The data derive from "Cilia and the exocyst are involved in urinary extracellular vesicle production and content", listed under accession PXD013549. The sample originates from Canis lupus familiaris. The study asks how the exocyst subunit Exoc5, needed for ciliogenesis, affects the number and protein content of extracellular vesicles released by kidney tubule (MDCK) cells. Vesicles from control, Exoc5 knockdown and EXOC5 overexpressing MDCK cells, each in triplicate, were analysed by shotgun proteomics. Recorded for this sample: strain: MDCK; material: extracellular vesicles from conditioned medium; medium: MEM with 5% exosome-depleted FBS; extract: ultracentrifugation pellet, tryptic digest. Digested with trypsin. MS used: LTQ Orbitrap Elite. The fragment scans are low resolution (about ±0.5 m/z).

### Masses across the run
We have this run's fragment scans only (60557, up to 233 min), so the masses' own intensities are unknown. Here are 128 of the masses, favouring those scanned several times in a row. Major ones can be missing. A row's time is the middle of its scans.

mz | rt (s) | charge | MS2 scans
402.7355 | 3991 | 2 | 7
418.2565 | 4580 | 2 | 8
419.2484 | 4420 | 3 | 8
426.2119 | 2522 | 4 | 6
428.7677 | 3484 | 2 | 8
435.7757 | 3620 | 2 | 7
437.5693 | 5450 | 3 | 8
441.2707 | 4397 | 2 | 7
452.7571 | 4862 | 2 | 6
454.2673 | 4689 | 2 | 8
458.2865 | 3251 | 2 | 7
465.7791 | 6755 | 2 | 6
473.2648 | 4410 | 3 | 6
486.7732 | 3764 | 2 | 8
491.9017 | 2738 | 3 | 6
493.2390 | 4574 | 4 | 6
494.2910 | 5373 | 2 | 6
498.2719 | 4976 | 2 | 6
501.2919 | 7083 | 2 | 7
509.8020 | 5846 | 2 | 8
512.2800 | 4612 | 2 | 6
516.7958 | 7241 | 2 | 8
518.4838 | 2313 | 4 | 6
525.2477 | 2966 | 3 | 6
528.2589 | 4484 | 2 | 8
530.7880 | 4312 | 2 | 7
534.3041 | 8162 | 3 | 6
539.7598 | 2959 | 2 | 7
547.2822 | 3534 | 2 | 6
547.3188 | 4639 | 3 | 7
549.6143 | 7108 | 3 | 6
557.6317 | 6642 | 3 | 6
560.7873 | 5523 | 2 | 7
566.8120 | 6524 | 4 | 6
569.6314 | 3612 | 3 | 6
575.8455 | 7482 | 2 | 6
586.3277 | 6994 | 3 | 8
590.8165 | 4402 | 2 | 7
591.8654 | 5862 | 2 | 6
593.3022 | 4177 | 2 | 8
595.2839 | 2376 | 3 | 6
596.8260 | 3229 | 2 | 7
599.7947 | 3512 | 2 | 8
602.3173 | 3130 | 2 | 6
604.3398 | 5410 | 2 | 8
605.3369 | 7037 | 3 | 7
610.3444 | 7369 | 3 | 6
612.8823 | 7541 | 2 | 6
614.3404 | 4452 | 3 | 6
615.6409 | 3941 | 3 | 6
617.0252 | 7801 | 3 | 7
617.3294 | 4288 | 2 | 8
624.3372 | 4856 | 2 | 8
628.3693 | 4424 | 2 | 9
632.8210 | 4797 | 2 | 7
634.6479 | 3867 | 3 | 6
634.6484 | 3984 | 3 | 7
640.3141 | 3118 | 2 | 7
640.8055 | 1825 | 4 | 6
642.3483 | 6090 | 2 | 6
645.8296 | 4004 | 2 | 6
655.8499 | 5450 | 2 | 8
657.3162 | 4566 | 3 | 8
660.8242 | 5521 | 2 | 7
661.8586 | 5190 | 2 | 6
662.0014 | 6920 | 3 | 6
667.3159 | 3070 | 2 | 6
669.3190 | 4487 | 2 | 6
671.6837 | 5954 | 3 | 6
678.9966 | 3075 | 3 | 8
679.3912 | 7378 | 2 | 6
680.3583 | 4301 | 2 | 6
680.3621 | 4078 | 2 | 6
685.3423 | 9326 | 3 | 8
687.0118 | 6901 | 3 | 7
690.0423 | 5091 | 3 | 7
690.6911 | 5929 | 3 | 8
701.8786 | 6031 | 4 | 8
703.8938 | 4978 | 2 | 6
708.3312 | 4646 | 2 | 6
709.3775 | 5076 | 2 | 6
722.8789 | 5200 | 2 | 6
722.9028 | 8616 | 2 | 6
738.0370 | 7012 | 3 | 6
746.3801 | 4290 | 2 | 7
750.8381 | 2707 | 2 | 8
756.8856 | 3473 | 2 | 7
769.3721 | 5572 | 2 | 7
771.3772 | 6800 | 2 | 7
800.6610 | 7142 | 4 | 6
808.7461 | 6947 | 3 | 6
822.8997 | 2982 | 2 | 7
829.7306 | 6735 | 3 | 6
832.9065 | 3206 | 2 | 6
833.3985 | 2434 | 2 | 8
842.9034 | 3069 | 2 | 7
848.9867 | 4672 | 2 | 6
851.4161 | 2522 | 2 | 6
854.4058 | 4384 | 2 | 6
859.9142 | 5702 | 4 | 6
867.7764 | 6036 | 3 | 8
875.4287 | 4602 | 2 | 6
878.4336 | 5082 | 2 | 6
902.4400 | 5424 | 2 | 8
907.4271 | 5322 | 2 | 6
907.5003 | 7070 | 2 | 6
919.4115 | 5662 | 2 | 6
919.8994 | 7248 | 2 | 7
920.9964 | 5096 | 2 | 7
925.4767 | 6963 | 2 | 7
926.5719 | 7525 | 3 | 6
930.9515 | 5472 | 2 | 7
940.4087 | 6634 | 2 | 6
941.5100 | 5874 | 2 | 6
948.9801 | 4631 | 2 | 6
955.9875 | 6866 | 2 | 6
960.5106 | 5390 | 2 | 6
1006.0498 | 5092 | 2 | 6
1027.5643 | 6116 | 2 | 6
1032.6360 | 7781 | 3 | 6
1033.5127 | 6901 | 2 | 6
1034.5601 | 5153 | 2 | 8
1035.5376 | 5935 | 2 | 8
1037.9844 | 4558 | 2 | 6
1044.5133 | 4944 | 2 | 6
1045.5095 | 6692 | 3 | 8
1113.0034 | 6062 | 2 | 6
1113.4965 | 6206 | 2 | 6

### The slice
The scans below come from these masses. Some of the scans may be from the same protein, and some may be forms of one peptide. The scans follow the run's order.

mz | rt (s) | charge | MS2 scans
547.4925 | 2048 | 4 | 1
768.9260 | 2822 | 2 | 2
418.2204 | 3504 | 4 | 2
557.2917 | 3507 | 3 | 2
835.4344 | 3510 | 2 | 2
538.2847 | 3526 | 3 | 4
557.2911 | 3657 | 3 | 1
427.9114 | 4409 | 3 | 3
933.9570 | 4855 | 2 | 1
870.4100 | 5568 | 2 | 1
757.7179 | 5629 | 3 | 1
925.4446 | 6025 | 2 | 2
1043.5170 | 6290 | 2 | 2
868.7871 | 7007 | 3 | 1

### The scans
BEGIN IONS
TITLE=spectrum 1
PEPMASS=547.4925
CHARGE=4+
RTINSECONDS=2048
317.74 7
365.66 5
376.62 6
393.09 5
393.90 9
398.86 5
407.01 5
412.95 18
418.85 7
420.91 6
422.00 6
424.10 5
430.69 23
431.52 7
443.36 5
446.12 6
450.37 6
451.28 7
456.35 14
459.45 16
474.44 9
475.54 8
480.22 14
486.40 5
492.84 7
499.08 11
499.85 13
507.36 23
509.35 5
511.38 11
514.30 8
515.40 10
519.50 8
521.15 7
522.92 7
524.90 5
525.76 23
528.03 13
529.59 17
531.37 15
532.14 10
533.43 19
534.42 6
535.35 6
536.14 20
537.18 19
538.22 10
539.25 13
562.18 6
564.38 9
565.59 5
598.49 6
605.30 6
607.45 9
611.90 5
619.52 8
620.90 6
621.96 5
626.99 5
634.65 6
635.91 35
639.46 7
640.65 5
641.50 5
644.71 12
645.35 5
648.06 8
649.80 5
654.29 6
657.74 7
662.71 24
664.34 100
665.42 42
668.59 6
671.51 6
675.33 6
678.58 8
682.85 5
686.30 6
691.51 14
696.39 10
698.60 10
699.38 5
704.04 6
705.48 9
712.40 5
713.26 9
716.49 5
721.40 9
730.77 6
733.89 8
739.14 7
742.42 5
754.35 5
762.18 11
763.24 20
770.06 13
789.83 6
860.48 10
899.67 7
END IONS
Potential peptides:
#1 (cam)-KGEDEDKGPPC(cam)GPVNC(cam)NEK, 0.25
#2 K(cam)GEDEDKGPPC(cam)GPVNC(cam)NEK, 0.10
#3 KGED(cam)EDKGPPC(cam)GPVNC(cam)NEK, 0.05
#4 KGE(cam)DEDKGPPC(cam)GPVNC(cam)NEK, 0.05
#5 anything else, 0.55
Localization is not certain.
Source protein: Proteasome activator complex subunit 1 (PSME1, A0A8C0N6F6), if the peptide is right
Ions assigned for the first candidate:
- 664.34: y5 or b12^2
- 635.91: b11^2
- 507.36: b9^2
- 763.24: y6
- 539.25: y9^2
- 860.48: y7
- 713.26: b6-H2O or b13^2

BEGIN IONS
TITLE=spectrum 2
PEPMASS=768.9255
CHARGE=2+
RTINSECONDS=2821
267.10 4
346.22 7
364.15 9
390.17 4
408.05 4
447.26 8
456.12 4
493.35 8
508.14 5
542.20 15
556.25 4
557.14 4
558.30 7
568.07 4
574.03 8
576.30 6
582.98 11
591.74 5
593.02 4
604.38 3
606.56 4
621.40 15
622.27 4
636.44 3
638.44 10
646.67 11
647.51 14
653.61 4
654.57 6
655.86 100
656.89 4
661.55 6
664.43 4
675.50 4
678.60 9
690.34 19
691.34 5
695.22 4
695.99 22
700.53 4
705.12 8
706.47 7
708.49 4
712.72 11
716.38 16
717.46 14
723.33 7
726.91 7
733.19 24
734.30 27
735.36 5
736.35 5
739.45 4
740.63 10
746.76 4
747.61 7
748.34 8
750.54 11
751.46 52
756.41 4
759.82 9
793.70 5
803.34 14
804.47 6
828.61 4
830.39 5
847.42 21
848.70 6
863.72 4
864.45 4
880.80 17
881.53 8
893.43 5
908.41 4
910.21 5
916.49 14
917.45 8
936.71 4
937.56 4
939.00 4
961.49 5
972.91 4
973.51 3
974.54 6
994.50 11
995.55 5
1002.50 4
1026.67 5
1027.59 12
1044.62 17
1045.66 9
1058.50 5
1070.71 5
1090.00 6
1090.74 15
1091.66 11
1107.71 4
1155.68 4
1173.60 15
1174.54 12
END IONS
Potential peptides:
#1 LLHEQIINEGKDK, 0.99
Source protein: Transmembrane channel-like protein (TMC5, A0A8C0Q0G1)
Ions assigned:
- 655.86: y11^2
- 734.30: b6
- 695.99: b12^2
- 847.42: b7
- 690.34: y6
- 1044.62: y9
- 716.38: b6-H2O
- 1090.74: b9
- 621.40: b5
- 1173.60: y10
- 916.49: y8
- 803.34: y7
- 1174.54: y10 isotope
- 1027.59: y9-NH3
- 1091.66: b9 isotope
- 712.72: y12^2
- 638.44: b11^2
- 364.15: b3
- 1045.66: y9 isotope
- 759.82: precursor-H2O^2
- 493.35: b4
- 917.45: y8 isotope
- 447.26: y4
- 558.30: y5-H2O
- 346.22: b3-H2O
- 576.30: y5
- 804.47: y7 isotope
- 830.39: b7-NH3
- 735.36: b6 isotope
- 691.34: y6 isotope
- 961.49: b8
- 390.17: y3
- 622.27: b5 isotope
- 1155.68: y10-H2O
- 604.38: b5-NH3

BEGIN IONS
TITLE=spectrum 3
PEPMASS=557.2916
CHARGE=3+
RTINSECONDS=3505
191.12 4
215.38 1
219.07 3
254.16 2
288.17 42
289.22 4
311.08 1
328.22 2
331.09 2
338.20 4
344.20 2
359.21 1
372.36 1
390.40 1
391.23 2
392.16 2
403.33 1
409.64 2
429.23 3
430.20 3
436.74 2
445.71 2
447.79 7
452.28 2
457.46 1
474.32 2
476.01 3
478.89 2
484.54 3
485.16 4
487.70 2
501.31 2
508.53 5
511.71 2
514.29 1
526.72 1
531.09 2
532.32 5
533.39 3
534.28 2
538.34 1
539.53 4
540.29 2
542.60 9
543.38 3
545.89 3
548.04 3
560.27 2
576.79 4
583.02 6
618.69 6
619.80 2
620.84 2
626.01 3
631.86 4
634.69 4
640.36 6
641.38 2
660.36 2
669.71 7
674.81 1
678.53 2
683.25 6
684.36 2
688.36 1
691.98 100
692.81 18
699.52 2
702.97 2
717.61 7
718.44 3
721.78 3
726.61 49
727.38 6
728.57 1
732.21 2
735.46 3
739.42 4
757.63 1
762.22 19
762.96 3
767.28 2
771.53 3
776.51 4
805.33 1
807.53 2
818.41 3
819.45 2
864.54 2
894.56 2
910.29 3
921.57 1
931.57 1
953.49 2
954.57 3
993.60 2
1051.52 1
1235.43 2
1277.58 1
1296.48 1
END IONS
Potential peptides:
#1 FAGDKGYLTK(cam)EDLR, 0.75
#2 anything else, 0.25
Source protein: Protein S100-A10 (S100A10, A0A8C0MWD1), if the peptide is right
Ions assigned:
- 691.98: b12^2
- 726.61: y12^2
- 288.17: y2
- 762.22: y13^2
- 640.36: y10^2
- 532.32: y4
- 739.42: b7
- 191.12: a2
- 219.07: b2
- 818.41: y6
- 548.04: y8^2
- 391.23: b4

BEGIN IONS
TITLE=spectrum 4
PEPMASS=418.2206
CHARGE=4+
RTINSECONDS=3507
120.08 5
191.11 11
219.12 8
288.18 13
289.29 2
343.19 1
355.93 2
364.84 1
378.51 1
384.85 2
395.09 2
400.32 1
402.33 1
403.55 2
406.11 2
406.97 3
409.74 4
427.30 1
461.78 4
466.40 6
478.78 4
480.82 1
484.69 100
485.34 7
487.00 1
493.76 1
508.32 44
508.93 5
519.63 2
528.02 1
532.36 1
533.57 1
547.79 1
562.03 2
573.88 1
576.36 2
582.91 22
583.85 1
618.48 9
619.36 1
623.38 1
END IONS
Potential peptides:
#1 FAGDKGYLTK(cam)EDLR, 0.55
#2 FAGDKGYLTKE(cam)DLR, 0.05
#3 anything else, 0.40
Localization is not certain.
Source protein: Protein S100-A10 (S100A10, A0A8C0MWD1), if the peptide is right
Ions assigned for the first candidate:
- 484.69: y12^3
- 508.32: y13^3
- 288.18: y2
- 191.11: a2
- 219.12: b2
- 466.40: y7^2

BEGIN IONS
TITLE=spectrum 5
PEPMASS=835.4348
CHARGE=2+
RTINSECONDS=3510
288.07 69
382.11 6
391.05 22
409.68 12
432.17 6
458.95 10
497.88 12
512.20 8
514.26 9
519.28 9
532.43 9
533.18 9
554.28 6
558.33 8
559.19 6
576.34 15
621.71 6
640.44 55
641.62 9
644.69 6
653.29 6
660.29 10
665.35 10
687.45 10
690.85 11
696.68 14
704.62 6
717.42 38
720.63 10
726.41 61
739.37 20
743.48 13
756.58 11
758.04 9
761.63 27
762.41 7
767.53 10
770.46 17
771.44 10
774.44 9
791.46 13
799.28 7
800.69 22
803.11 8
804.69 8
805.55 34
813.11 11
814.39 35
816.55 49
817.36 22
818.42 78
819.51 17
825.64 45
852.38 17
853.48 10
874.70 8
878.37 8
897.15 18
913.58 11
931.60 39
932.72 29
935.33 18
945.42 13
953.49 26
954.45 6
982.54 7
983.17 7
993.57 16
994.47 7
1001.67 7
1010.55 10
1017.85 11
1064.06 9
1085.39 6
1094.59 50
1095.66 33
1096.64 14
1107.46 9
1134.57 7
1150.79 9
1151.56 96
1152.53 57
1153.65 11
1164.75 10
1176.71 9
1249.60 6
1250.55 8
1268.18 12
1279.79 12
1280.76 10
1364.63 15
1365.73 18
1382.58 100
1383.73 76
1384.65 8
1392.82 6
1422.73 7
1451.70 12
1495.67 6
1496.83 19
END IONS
Potential peptides:
#1 FAGDKGYLTK(cam)EDLR, 0.70
#2 anything else, 0.30
Source protein: Protein S100-A10 (S100A10, A0A8C0MWD1), if the peptide is right
Ions assigned:
- 1382.58: b12
- 1151.56: y9
- 818.42: y6
- 1383.73: b12 isotope
- 288.07: y2
- 726.41: y12^2
- 1152.53: y9 isotope
- 640.44: y10^2
- 1094.59: y8
- 931.60: y7
- 717.42: y5
- 1095.66: y8 isotope
- 932.72: y7 isotope
- 953.49: b9
- 391.05: b4
- 739.37: b7
- 819.51: y6 isotope
- 852.38: b8
- 576.34: b6 or y9^2
- 1364.63: b12-H2O
- 1451.70: y12
- 1279.79: y10
- 853.48: b8 isotope
- 1280.76: y10 isotope
- 514.26: y4-H2O
- 519.28: b5
- 558.33: b6-H2O
- 1250.55: b11-NH3
- 1134.57: y9-NH3
- 954.45: b9 isotope
- 1495.67: b13
- 1249.60: b11-H2O

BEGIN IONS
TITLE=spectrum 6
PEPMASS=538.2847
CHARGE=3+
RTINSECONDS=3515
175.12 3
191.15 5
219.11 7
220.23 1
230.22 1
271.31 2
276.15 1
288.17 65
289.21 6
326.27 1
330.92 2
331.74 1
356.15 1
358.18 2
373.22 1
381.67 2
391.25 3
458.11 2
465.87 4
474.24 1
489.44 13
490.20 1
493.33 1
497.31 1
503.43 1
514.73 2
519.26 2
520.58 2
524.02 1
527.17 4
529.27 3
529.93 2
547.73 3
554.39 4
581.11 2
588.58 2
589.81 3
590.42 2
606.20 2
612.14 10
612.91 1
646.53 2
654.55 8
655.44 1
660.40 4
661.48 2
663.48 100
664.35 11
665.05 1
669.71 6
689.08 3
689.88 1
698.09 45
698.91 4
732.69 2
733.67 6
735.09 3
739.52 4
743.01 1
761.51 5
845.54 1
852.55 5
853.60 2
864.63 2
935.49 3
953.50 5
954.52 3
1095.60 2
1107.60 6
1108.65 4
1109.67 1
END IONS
Potential peptides:
#1 FAGDKGYLTKEDLR, 0.99
Source protein: Protein S100-A10 (S100A10, A0A8C0MWD1)
Ions assigned:
- 663.48: b12^2
- 288.17: y2
- 698.09: y12^2
- 489.44: y13^3
- 612.14: y10^2
- 219.11: b2
- 733.67: y13^2
- 669.71: y11^2
- 953.50: b9
- 852.55: b8
- 761.51: y6
- 191.15: a2
- 660.40: y5
- 739.52: b7
- 935.49: b9-H2O
- 391.25: b4
- 175.12: y1
- 954.52: b9 isotope
- 547.73: y9^2
- 661.48: y5 isotope
- 853.60: b8 isotope

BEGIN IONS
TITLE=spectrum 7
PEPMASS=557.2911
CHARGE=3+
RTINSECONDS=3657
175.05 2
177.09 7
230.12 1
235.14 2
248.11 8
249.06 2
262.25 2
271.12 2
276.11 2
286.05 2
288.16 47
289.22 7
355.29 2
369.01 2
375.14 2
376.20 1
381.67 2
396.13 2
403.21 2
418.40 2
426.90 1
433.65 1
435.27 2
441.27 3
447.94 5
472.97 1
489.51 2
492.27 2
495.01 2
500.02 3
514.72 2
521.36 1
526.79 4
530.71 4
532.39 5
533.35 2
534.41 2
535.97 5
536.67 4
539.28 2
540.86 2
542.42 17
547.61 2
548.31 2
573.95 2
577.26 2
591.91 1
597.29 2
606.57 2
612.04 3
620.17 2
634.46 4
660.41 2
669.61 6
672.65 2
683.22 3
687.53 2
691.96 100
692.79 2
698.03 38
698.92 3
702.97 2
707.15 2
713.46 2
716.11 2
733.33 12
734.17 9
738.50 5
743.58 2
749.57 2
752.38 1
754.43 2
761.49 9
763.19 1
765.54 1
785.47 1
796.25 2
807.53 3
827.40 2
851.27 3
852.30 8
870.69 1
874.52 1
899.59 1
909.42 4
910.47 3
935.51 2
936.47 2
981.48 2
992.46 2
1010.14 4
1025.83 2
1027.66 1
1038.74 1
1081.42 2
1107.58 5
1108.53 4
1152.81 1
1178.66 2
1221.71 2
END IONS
Relative to scan 6, this peptide measures about 57.02 Da heavier. Shared peaks include scan 6's y1, y2, y6, y10^2, y11^2, y12^2 and y13^2. Moved by the same mass, divided by the ion's charge: that scan's b2 to 276.11, b7 to 796.25, b8 to 909.42, b12^2 to 691.96.
Potential peptides:
#1 (cam)-FAGDKGYLTKEDLR, 0.90
Source protein: Protein S100-A10 (S100A10, A0A8C0MWD1)
Ions assigned:
- 691.96: b12^2
- 288.16: y2
- 698.03: y12^2
- 733.33: y13^2
- 761.49: y6
- 248.11: a2
- 177.09: a1
- 669.61: y11^2
- 532.39: y4
- 909.42: b8
- 634.46: b11^2
- 612.04: y10^2
- 175.05: y1
- 796.25: b7
- 992.46: b9-H2O
- 271.12: y2-NH3
- 276.11: b2
- 403.21: y3
- 533.35: y4 isotope

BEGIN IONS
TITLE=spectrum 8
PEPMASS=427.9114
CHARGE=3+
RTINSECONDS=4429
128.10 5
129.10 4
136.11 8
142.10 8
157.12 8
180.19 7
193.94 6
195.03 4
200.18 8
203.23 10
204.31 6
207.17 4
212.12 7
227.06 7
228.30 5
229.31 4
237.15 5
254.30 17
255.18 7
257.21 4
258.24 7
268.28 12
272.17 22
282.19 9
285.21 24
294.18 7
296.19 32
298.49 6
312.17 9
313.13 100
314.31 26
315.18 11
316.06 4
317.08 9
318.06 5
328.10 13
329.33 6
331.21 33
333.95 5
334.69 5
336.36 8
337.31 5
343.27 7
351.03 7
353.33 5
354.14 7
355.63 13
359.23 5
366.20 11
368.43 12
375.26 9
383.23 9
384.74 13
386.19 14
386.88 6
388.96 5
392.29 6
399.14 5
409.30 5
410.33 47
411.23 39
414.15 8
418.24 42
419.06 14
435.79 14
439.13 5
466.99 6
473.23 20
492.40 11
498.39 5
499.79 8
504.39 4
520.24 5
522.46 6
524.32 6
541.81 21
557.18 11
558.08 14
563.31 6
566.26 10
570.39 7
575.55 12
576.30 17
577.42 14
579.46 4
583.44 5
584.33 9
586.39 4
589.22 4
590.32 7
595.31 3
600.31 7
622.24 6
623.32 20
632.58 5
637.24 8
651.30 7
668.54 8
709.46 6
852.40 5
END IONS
Potential peptides:
#1 KGQAGAGGRLGGPR, 0.99
Source protein: Adenosylhomocysteinase (AHCYL1, A0A8C0N9W3)
Ions assigned:
- 296.19: b3-H2O
- 272.17: y2
- 386.19: y4
- 312.17: y3-NH3
- 383.23: b9-H2O^2
- 570.39: b7

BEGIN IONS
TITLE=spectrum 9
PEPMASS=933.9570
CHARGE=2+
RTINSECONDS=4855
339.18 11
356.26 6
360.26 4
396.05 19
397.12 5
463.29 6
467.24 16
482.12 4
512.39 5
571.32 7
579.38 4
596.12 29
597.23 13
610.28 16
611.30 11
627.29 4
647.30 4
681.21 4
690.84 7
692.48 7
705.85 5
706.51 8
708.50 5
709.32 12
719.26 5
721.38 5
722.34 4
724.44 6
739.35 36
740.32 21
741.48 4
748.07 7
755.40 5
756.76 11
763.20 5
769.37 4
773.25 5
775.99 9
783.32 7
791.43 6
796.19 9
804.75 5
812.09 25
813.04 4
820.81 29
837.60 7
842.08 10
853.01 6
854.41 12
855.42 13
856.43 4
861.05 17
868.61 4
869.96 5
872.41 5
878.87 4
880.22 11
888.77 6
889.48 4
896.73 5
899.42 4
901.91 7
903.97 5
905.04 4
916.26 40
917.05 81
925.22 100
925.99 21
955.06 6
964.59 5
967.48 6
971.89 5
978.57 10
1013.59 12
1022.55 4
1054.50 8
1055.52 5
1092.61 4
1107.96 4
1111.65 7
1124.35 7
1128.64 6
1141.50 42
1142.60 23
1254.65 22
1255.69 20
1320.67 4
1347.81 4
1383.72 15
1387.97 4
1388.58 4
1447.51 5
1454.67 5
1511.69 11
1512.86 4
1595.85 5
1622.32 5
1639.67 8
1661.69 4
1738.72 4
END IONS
Potential peptides:
#1 QVQGAEISSIDEFC(cam)RK, 0.99
Source protein: Vacuolar protein sorting-associated protein 28 homolog (VPS28, A0A8C0TAV5)
Ions assigned:
- 925.22: precursor-H2O^2
- 1141.50: y9
- 739.35: y5
- 1142.60: y9 isotope
- 1254.65: y10
- 740.32: y5 isotope
- 1255.69: y10 isotope
- 396.05: b4-NH3
- 861.05: b15^2 or y15-H2O^2
- 610.28: y4
- 467.24: b5-NH3
- 1383.72: y11
- 1013.59: b10
- 854.41: y6
- 709.32: b7-NH3
- 339.18: b3-NH3
- 1511.69: y13
- 1639.67: y14
- 1054.50: y8
- 692.48: y11^2
- 571.32: y9^2
- 463.29: y3
- 356.26: b3
- 1128.64: b11
- 967.48: y7
- 1454.67: y12
- 721.38: y5-H2O
- 1055.52: y8 isotope
- 397.12: b4-NH3 isotope
- 708.50: b7-H2O
- 869.96: y15^2
- 872.41: a9
- 1512.86: y13 isotope

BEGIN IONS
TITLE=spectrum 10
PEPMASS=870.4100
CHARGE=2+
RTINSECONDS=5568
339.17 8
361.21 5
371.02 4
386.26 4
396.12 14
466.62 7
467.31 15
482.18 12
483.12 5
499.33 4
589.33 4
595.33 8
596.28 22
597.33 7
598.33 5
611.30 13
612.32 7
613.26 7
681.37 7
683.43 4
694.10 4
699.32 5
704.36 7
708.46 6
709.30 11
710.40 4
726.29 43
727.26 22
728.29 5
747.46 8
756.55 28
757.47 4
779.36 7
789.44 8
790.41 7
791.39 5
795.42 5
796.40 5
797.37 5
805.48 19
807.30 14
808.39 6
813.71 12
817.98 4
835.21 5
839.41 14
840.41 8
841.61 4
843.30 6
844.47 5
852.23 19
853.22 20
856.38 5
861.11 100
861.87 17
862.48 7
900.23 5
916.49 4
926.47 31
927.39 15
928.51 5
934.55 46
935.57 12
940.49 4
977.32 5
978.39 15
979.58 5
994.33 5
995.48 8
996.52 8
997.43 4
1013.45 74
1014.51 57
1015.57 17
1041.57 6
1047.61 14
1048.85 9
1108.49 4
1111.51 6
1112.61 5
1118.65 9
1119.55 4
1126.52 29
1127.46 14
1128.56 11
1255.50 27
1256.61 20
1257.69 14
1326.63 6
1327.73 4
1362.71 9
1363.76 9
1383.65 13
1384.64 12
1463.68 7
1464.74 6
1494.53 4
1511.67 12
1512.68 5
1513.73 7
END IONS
Potential peptides:
#1 QVQGAEISSIDEFC(cam)R selected as M+1, 0.98
Source protein: Vacuolar protein sorting-associated protein 28 homolog (VPS28, A0A8C0TAV5)
Ions assigned:
- 861.11: precursor-H2O^2
- 1013.45: y8
- 1014.51: y8 isotope
- 726.29: y5 or b7
- 926.47: y7
- 1126.52: y9
- 756.55: y13^2
- 1255.50: y10
- 596.28: b6-NH3
- 1256.61: y10 isotope
- 927.39: y7 isotope
- 467.31: b5-NH3
- 1127.46: y9 isotope
- 396.12: b4-NH3
- 839.41: y6
- 1383.65: y12
- 611.30: y4
- 1384.64: y12 isotope
- 482.18: y3
- 1511.67: y13
- 709.30: y5-NH3 or b7-NH3
- 996.52: b10-NH3 or y8-NH3
- 339.17: b3-NH3
- 840.41: y6 isotope
- 595.33: b6-H2O
- 613.26: b6
- 612.32: y4 isotope
- 597.33: b6-NH3 isotope
- 1326.63: y11
- 1111.51: b11-NH3
- 1512.68: y13 isotope
- 1112.61: b11-NH3 isotope
- 796.40: b8-NH3
- 795.42: b8-H2O
- 483.12: y3 isotope
- 1108.49: y9-H2O
- 1327.73: y11 isotope

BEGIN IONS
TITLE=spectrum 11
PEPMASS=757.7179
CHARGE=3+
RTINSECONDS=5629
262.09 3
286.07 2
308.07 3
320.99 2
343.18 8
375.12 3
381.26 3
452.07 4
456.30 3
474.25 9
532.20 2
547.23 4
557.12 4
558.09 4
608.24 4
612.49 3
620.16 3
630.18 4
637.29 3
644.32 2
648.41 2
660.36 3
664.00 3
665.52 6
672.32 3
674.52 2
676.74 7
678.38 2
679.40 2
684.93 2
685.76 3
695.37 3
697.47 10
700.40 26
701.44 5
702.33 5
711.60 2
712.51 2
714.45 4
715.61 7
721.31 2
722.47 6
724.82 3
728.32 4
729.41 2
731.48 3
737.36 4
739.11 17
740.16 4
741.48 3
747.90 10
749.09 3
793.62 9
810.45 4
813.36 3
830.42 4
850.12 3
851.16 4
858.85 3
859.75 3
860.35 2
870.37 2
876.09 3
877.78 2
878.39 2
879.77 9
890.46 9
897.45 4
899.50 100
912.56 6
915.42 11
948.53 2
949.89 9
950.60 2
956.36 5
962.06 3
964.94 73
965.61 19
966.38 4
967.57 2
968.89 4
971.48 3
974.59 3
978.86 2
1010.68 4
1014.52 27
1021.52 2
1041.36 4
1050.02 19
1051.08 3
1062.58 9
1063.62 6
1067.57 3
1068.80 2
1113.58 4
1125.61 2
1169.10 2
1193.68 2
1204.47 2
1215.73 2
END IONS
Potential peptides:
#1 ATAVMPDGQFKDLSLSDYKGK, 0.99
Source protein: Peroxiredoxin-1 (PRDX1, A0A8P0N7B2)
Ions assigned:
- 899.50: y16^2
- 964.94: y17^2
- 1014.52: y18^2
- 1050.02: y19^2
- 697.47: y6
- 890.46: y16-H2O^2
- 474.25: b5
- 793.62: y14^2
- 343.18: b4
- 897.45: y8
- 1010.68: y9
- 810.45: y7
- 1125.61: y10

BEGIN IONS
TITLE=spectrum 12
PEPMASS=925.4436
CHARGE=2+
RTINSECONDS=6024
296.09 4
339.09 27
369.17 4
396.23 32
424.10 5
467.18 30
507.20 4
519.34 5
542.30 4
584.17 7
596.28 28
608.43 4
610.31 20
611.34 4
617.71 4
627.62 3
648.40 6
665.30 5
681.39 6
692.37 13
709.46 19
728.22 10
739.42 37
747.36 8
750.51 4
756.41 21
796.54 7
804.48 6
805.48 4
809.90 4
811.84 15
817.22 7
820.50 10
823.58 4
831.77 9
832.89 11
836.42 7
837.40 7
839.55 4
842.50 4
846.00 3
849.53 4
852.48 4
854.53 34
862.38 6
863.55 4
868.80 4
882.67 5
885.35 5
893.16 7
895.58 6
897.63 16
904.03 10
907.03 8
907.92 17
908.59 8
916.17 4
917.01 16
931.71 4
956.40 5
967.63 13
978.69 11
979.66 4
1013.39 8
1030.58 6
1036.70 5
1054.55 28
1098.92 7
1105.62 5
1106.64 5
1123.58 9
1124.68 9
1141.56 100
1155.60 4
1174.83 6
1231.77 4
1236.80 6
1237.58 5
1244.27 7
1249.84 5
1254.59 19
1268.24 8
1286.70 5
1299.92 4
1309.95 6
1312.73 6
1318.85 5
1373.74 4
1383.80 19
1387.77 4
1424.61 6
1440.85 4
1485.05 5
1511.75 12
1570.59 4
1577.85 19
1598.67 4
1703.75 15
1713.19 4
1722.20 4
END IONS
Relative to scan 9, this peptide measures about 17.03 Da lighter. Recurring here: that scan's y5, y6, y7, y8, y9, y10, y11 and y13. Moved by the same mass: scan 9's b3 to 339.09.
Potential peptides:
#1 (pyro)-QVQGAEISSIDEFC(cam)RK, 0.99
Source protein: Vacuolar protein sorting-associated protein 28 homolog (VPS28, A0A8C0TAV5)
Ions assigned:
- 1141.56: y9
- 739.42: y5
- 854.53: y6
- 396.23: b4
- 467.18: b5
- 596.28: b6
- 1054.55: y8
- 339.09: b3
- 756.41: y13^2
- 610.31: y4
- 1383.80: y11
- 709.46: b7
- 1254.59: y10
- 1703.75: b15
- 967.63: y7
- 692.37: b7-NH3 or y11^2
- 1511.75: y13
- 978.69: b10-H2O
- 728.22: y12^2
- 820.50: y14^2
- 1124.68: y9-NH3
- 1123.58: y9-H2O
- 747.36: y13-H2O^2
- 837.40: y6-NH3
- 796.54: b8
- 836.42: y6-H2O
- 681.39: a7
- 611.34: y4 isotope
- 1387.77: b13

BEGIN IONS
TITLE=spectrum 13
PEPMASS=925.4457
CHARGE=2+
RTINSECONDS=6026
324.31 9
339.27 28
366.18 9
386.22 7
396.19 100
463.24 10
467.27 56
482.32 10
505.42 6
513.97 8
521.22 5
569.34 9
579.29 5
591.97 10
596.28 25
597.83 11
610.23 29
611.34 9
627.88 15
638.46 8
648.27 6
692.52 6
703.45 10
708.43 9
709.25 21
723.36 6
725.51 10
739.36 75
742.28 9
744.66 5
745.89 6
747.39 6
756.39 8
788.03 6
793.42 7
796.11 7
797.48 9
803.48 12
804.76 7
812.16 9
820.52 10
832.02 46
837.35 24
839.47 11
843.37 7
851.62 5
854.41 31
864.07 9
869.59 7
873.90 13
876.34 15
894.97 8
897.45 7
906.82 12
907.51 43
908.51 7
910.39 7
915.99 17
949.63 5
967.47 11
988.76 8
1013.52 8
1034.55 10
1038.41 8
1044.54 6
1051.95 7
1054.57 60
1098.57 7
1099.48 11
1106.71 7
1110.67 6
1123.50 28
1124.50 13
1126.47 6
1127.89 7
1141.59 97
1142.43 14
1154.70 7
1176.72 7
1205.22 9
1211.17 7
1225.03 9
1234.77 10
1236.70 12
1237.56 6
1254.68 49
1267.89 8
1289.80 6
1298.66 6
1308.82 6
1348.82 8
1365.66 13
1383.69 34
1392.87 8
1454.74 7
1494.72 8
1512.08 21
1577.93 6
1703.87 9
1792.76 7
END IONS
The same precursor as scan 12 and at about the same time. Shared peaks include that scan's y6, y7, y8, y9, y10, y11, y13^2 and y14^2.
Potential peptides:
#1 (pyro)-QVQGAEISSIDEFC(cam)RK, 0.99
Source protein: Vacuolar protein sorting-associated protein 28 homolog (VPS28, A0A8C0TAV5)
Ions assigned:
- 396.19: b4
- 1141.59: y9
- 739.36: y5
- 1054.57: y8
- 467.27: b5
- 1254.68: y10
- 1383.69: y11
- 854.41: y6
- 610.23: y4
- 1123.50: y9-H2O
- 339.27: b3
- 596.28: b6
- 837.35: y6-NH3
- 709.25: b7
- 627.88: y10^2
- 1142.43: y9 isotope
- 1365.66: y11-H2O
- 1236.70: y10-H2O
- 967.47: y7
- 820.52: y14^2
- 463.24: y3
- 611.34: y4 isotope
- 1703.87: b15
- 1494.72: y13-NH3
- 756.39: y13^2
- 1454.74: y12
- 747.39: y13-H2O^2
- 949.63: y7-H2O
- 579.29: b6-NH3

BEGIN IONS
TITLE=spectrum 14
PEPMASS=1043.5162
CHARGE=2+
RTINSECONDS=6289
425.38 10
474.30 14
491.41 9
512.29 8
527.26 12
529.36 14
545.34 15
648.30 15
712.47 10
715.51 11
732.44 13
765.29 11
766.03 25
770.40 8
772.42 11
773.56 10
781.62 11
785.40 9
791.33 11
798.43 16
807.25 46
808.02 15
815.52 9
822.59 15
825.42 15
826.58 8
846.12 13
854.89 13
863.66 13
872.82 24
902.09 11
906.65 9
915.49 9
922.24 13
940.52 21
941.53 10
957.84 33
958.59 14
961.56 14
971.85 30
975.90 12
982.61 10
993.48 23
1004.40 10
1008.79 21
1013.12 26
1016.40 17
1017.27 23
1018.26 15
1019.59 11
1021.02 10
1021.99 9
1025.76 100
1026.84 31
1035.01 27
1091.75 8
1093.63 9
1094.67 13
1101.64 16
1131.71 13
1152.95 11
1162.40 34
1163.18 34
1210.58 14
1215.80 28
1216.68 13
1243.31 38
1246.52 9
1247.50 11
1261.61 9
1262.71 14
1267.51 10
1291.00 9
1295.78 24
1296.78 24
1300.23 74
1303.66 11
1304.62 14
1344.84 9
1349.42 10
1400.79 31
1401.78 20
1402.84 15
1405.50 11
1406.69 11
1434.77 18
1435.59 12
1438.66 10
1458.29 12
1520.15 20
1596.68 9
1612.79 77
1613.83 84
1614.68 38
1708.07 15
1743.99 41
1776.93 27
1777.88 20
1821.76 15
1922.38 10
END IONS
Relative to scan 11, this peptide measures about 185.11 Da lighter. Shared peaks include scan 11's b5. Moved by the same mass, divided by the ion's charge: scan 11's y6 to 512.29 (y4 here), y8 to 712.47 (y6 here), y9 to 825.42 (y7 here), y10 to 940.52 (y8 here), y16^2 to 807.25 (y14^2 here).
Potential peptides:
#1 ATAVMPDGQFKDLSLSDYK, 0.99
Source protein: Peroxiredoxin-1 (PRDX1, A0A8P0N7B2)
Ions assigned:
- 1613.83: y14 isotope
- 1612.79: y14
- 807.25: y14^2
- 1743.99: y15
- 957.84: y17^2
- 1400.79: y12
- 1215.80: y10
- 1776.93: b17
- 940.52: y8
- 1777.88: b17 isotope
- 1401.78: y12 isotope
- 825.42: y7
- 474.30: b5
- 1216.68: y10 isotope
- 922.24: y16^2
- 715.51: a8
- 425.38: y3
- 712.47: y6
- 941.53: y8 isotope
- 1261.61: b12
- 826.58: y7 isotope
- 512.29: y4

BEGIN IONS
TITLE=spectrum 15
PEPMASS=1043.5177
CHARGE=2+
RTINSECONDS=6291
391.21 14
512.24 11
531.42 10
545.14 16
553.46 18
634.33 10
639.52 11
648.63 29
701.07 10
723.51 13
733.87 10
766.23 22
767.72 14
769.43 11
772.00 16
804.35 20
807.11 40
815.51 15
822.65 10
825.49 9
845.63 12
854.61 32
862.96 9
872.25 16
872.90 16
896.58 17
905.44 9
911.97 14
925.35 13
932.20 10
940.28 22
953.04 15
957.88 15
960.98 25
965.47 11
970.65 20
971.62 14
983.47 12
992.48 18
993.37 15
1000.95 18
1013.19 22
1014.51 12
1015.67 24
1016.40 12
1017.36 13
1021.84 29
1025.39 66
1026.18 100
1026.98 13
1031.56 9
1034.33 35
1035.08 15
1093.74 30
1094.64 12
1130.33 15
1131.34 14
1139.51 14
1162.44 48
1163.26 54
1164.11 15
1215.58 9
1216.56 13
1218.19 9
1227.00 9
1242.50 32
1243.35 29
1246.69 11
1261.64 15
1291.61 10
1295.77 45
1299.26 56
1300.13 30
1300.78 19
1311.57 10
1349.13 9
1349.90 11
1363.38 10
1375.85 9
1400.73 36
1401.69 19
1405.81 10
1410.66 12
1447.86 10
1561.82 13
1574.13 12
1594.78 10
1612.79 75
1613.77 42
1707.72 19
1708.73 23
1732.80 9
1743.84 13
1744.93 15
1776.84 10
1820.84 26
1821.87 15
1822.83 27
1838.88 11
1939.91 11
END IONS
Same precursor as scan 14 and at about the same time. Shared peaks include scan 14's y4, y7, y8, y10, y12, y14, y14^2 and y15.
Potential peptides:
#1 ATAVMPDGQFKDLSLSDYK, 0.99
Source protein: Peroxiredoxin-1 (PRDX1, A0A8P0N7B2)
Ions assigned:
- 1612.79: y14
- 1613.77: y14 isotope
- 807.11: y14^2
- 1400.73: y12
- 1034.33: precursor-H2O^2
- 940.28: y8
- 1401.69: y12 isotope
- 1744.93: y15 isotope
- 1261.64: b12
- 1743.84: y15
- 512.24: y4
- 1939.91: b18
- 701.07: y12^2
- 1776.84: b17
- 1594.78: y14-H2O
- 825.49: y7
- 1215.58: y10

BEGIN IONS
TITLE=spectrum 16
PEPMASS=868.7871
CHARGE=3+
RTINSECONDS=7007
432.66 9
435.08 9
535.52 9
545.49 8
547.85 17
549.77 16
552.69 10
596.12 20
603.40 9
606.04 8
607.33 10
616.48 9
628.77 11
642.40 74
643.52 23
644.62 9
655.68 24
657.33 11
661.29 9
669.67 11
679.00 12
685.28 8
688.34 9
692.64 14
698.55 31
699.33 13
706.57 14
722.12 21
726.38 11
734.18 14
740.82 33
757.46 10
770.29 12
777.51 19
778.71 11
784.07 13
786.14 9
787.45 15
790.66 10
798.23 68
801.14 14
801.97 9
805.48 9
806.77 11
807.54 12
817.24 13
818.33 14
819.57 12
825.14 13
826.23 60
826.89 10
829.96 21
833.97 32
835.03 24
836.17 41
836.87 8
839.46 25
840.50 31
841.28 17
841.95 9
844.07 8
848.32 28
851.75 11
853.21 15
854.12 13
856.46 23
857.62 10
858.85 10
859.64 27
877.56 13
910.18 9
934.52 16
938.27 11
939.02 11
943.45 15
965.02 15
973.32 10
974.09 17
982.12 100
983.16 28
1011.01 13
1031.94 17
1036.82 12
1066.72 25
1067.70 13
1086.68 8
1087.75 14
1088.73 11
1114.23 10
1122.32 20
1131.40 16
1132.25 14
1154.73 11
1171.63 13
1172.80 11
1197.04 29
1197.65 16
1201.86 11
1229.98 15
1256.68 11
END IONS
Potential peptides:
#1 VLMEK(cam)EFPGFLENQKDPLAVDK, 0.40
#2 (cam)-VLMEKEFPGFLENQKDPLAVDK, 0.15
#3 VLMEKE(cam)FPGFLENQKDPLAVDK, 0.05
#4 VLME(cam)KEFPGFLENQKDPLAVDK, 0.05
#5 anything else, 0.35
Localization is not certain.
Source protein: Protein S100-A10 (S100A10, A0A8C0MWD1), if the peptide is right
Ions assigned for the first candidate:
- 982.12: b16^2
- 642.40: y6
- 798.23: y20^3
- 836.17: y15^2
- 1066.72: y18^2
- 643.52: y6 isotope
- 974.09: y17^2
- 934.52: b7
- 787.45: b6 or y14^2
- 1256.68: y11
- 757.46: y7

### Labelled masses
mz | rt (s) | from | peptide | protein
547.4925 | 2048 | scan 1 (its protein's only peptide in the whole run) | (cam)-KGEDEDKGPPC(cam)GPVNC(cam)NEK (only a guess) | PSME1, if the peptide is right (rests on one peptide)
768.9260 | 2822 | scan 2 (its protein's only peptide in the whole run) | LLHEQIINEGKDK | TMC5 (rests on one peptide)
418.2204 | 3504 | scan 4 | FAGDKGYLTK(cam)EDLR (uncertain) | S100A10, if the peptide is right
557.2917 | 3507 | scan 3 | FAGDKGYLTK(cam)EDLR (uncertain) | S100A10, if the peptide is right
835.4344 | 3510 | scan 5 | FAGDKGYLTK(cam)EDLR (uncertain) | S100A10, if the peptide is right
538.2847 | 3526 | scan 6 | FAGDKGYLTKEDLR | S100A10
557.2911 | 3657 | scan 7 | (cam)-FAGDKGYLTKEDLR | S100A10
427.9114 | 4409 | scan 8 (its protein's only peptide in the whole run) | KGQAGAGGRLGGPR | AHCYL1 (rests on one peptide)
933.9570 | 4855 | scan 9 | QVQGAEISSIDEFC(cam)RK | VPS28
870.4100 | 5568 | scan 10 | QVQGAEISSIDEFC(cam)R selected as M+1 | VPS28
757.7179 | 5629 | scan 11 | ATAVMPDGQFKDLSLSDYKGK | PRDX1
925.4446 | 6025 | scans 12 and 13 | (pyro)-QVQGAEISSIDEFC(cam)RK | VPS28
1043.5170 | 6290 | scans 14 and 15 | ATAVMPDGQFKDLSLSDYK | PRDX1
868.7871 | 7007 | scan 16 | VLMEK(cam)EFPGFLENQKDPLAVDK (only a guess) | S100A10, if the peptide is right

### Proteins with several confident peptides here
- Scans 9, 10, 12 and 13: 2 peptides of Vacuolar protein sorting-associated protein 28 homolog (VPS28, A0A8C0TAV5). These scans cover residues 83-98 of its 221 residues.
- Scans 11, 14 and 15: 2 peptides of Peroxiredoxin-1 (PRDX1, A0A8P0N7B2). These scans cover residues 17-37 of its 220 residues.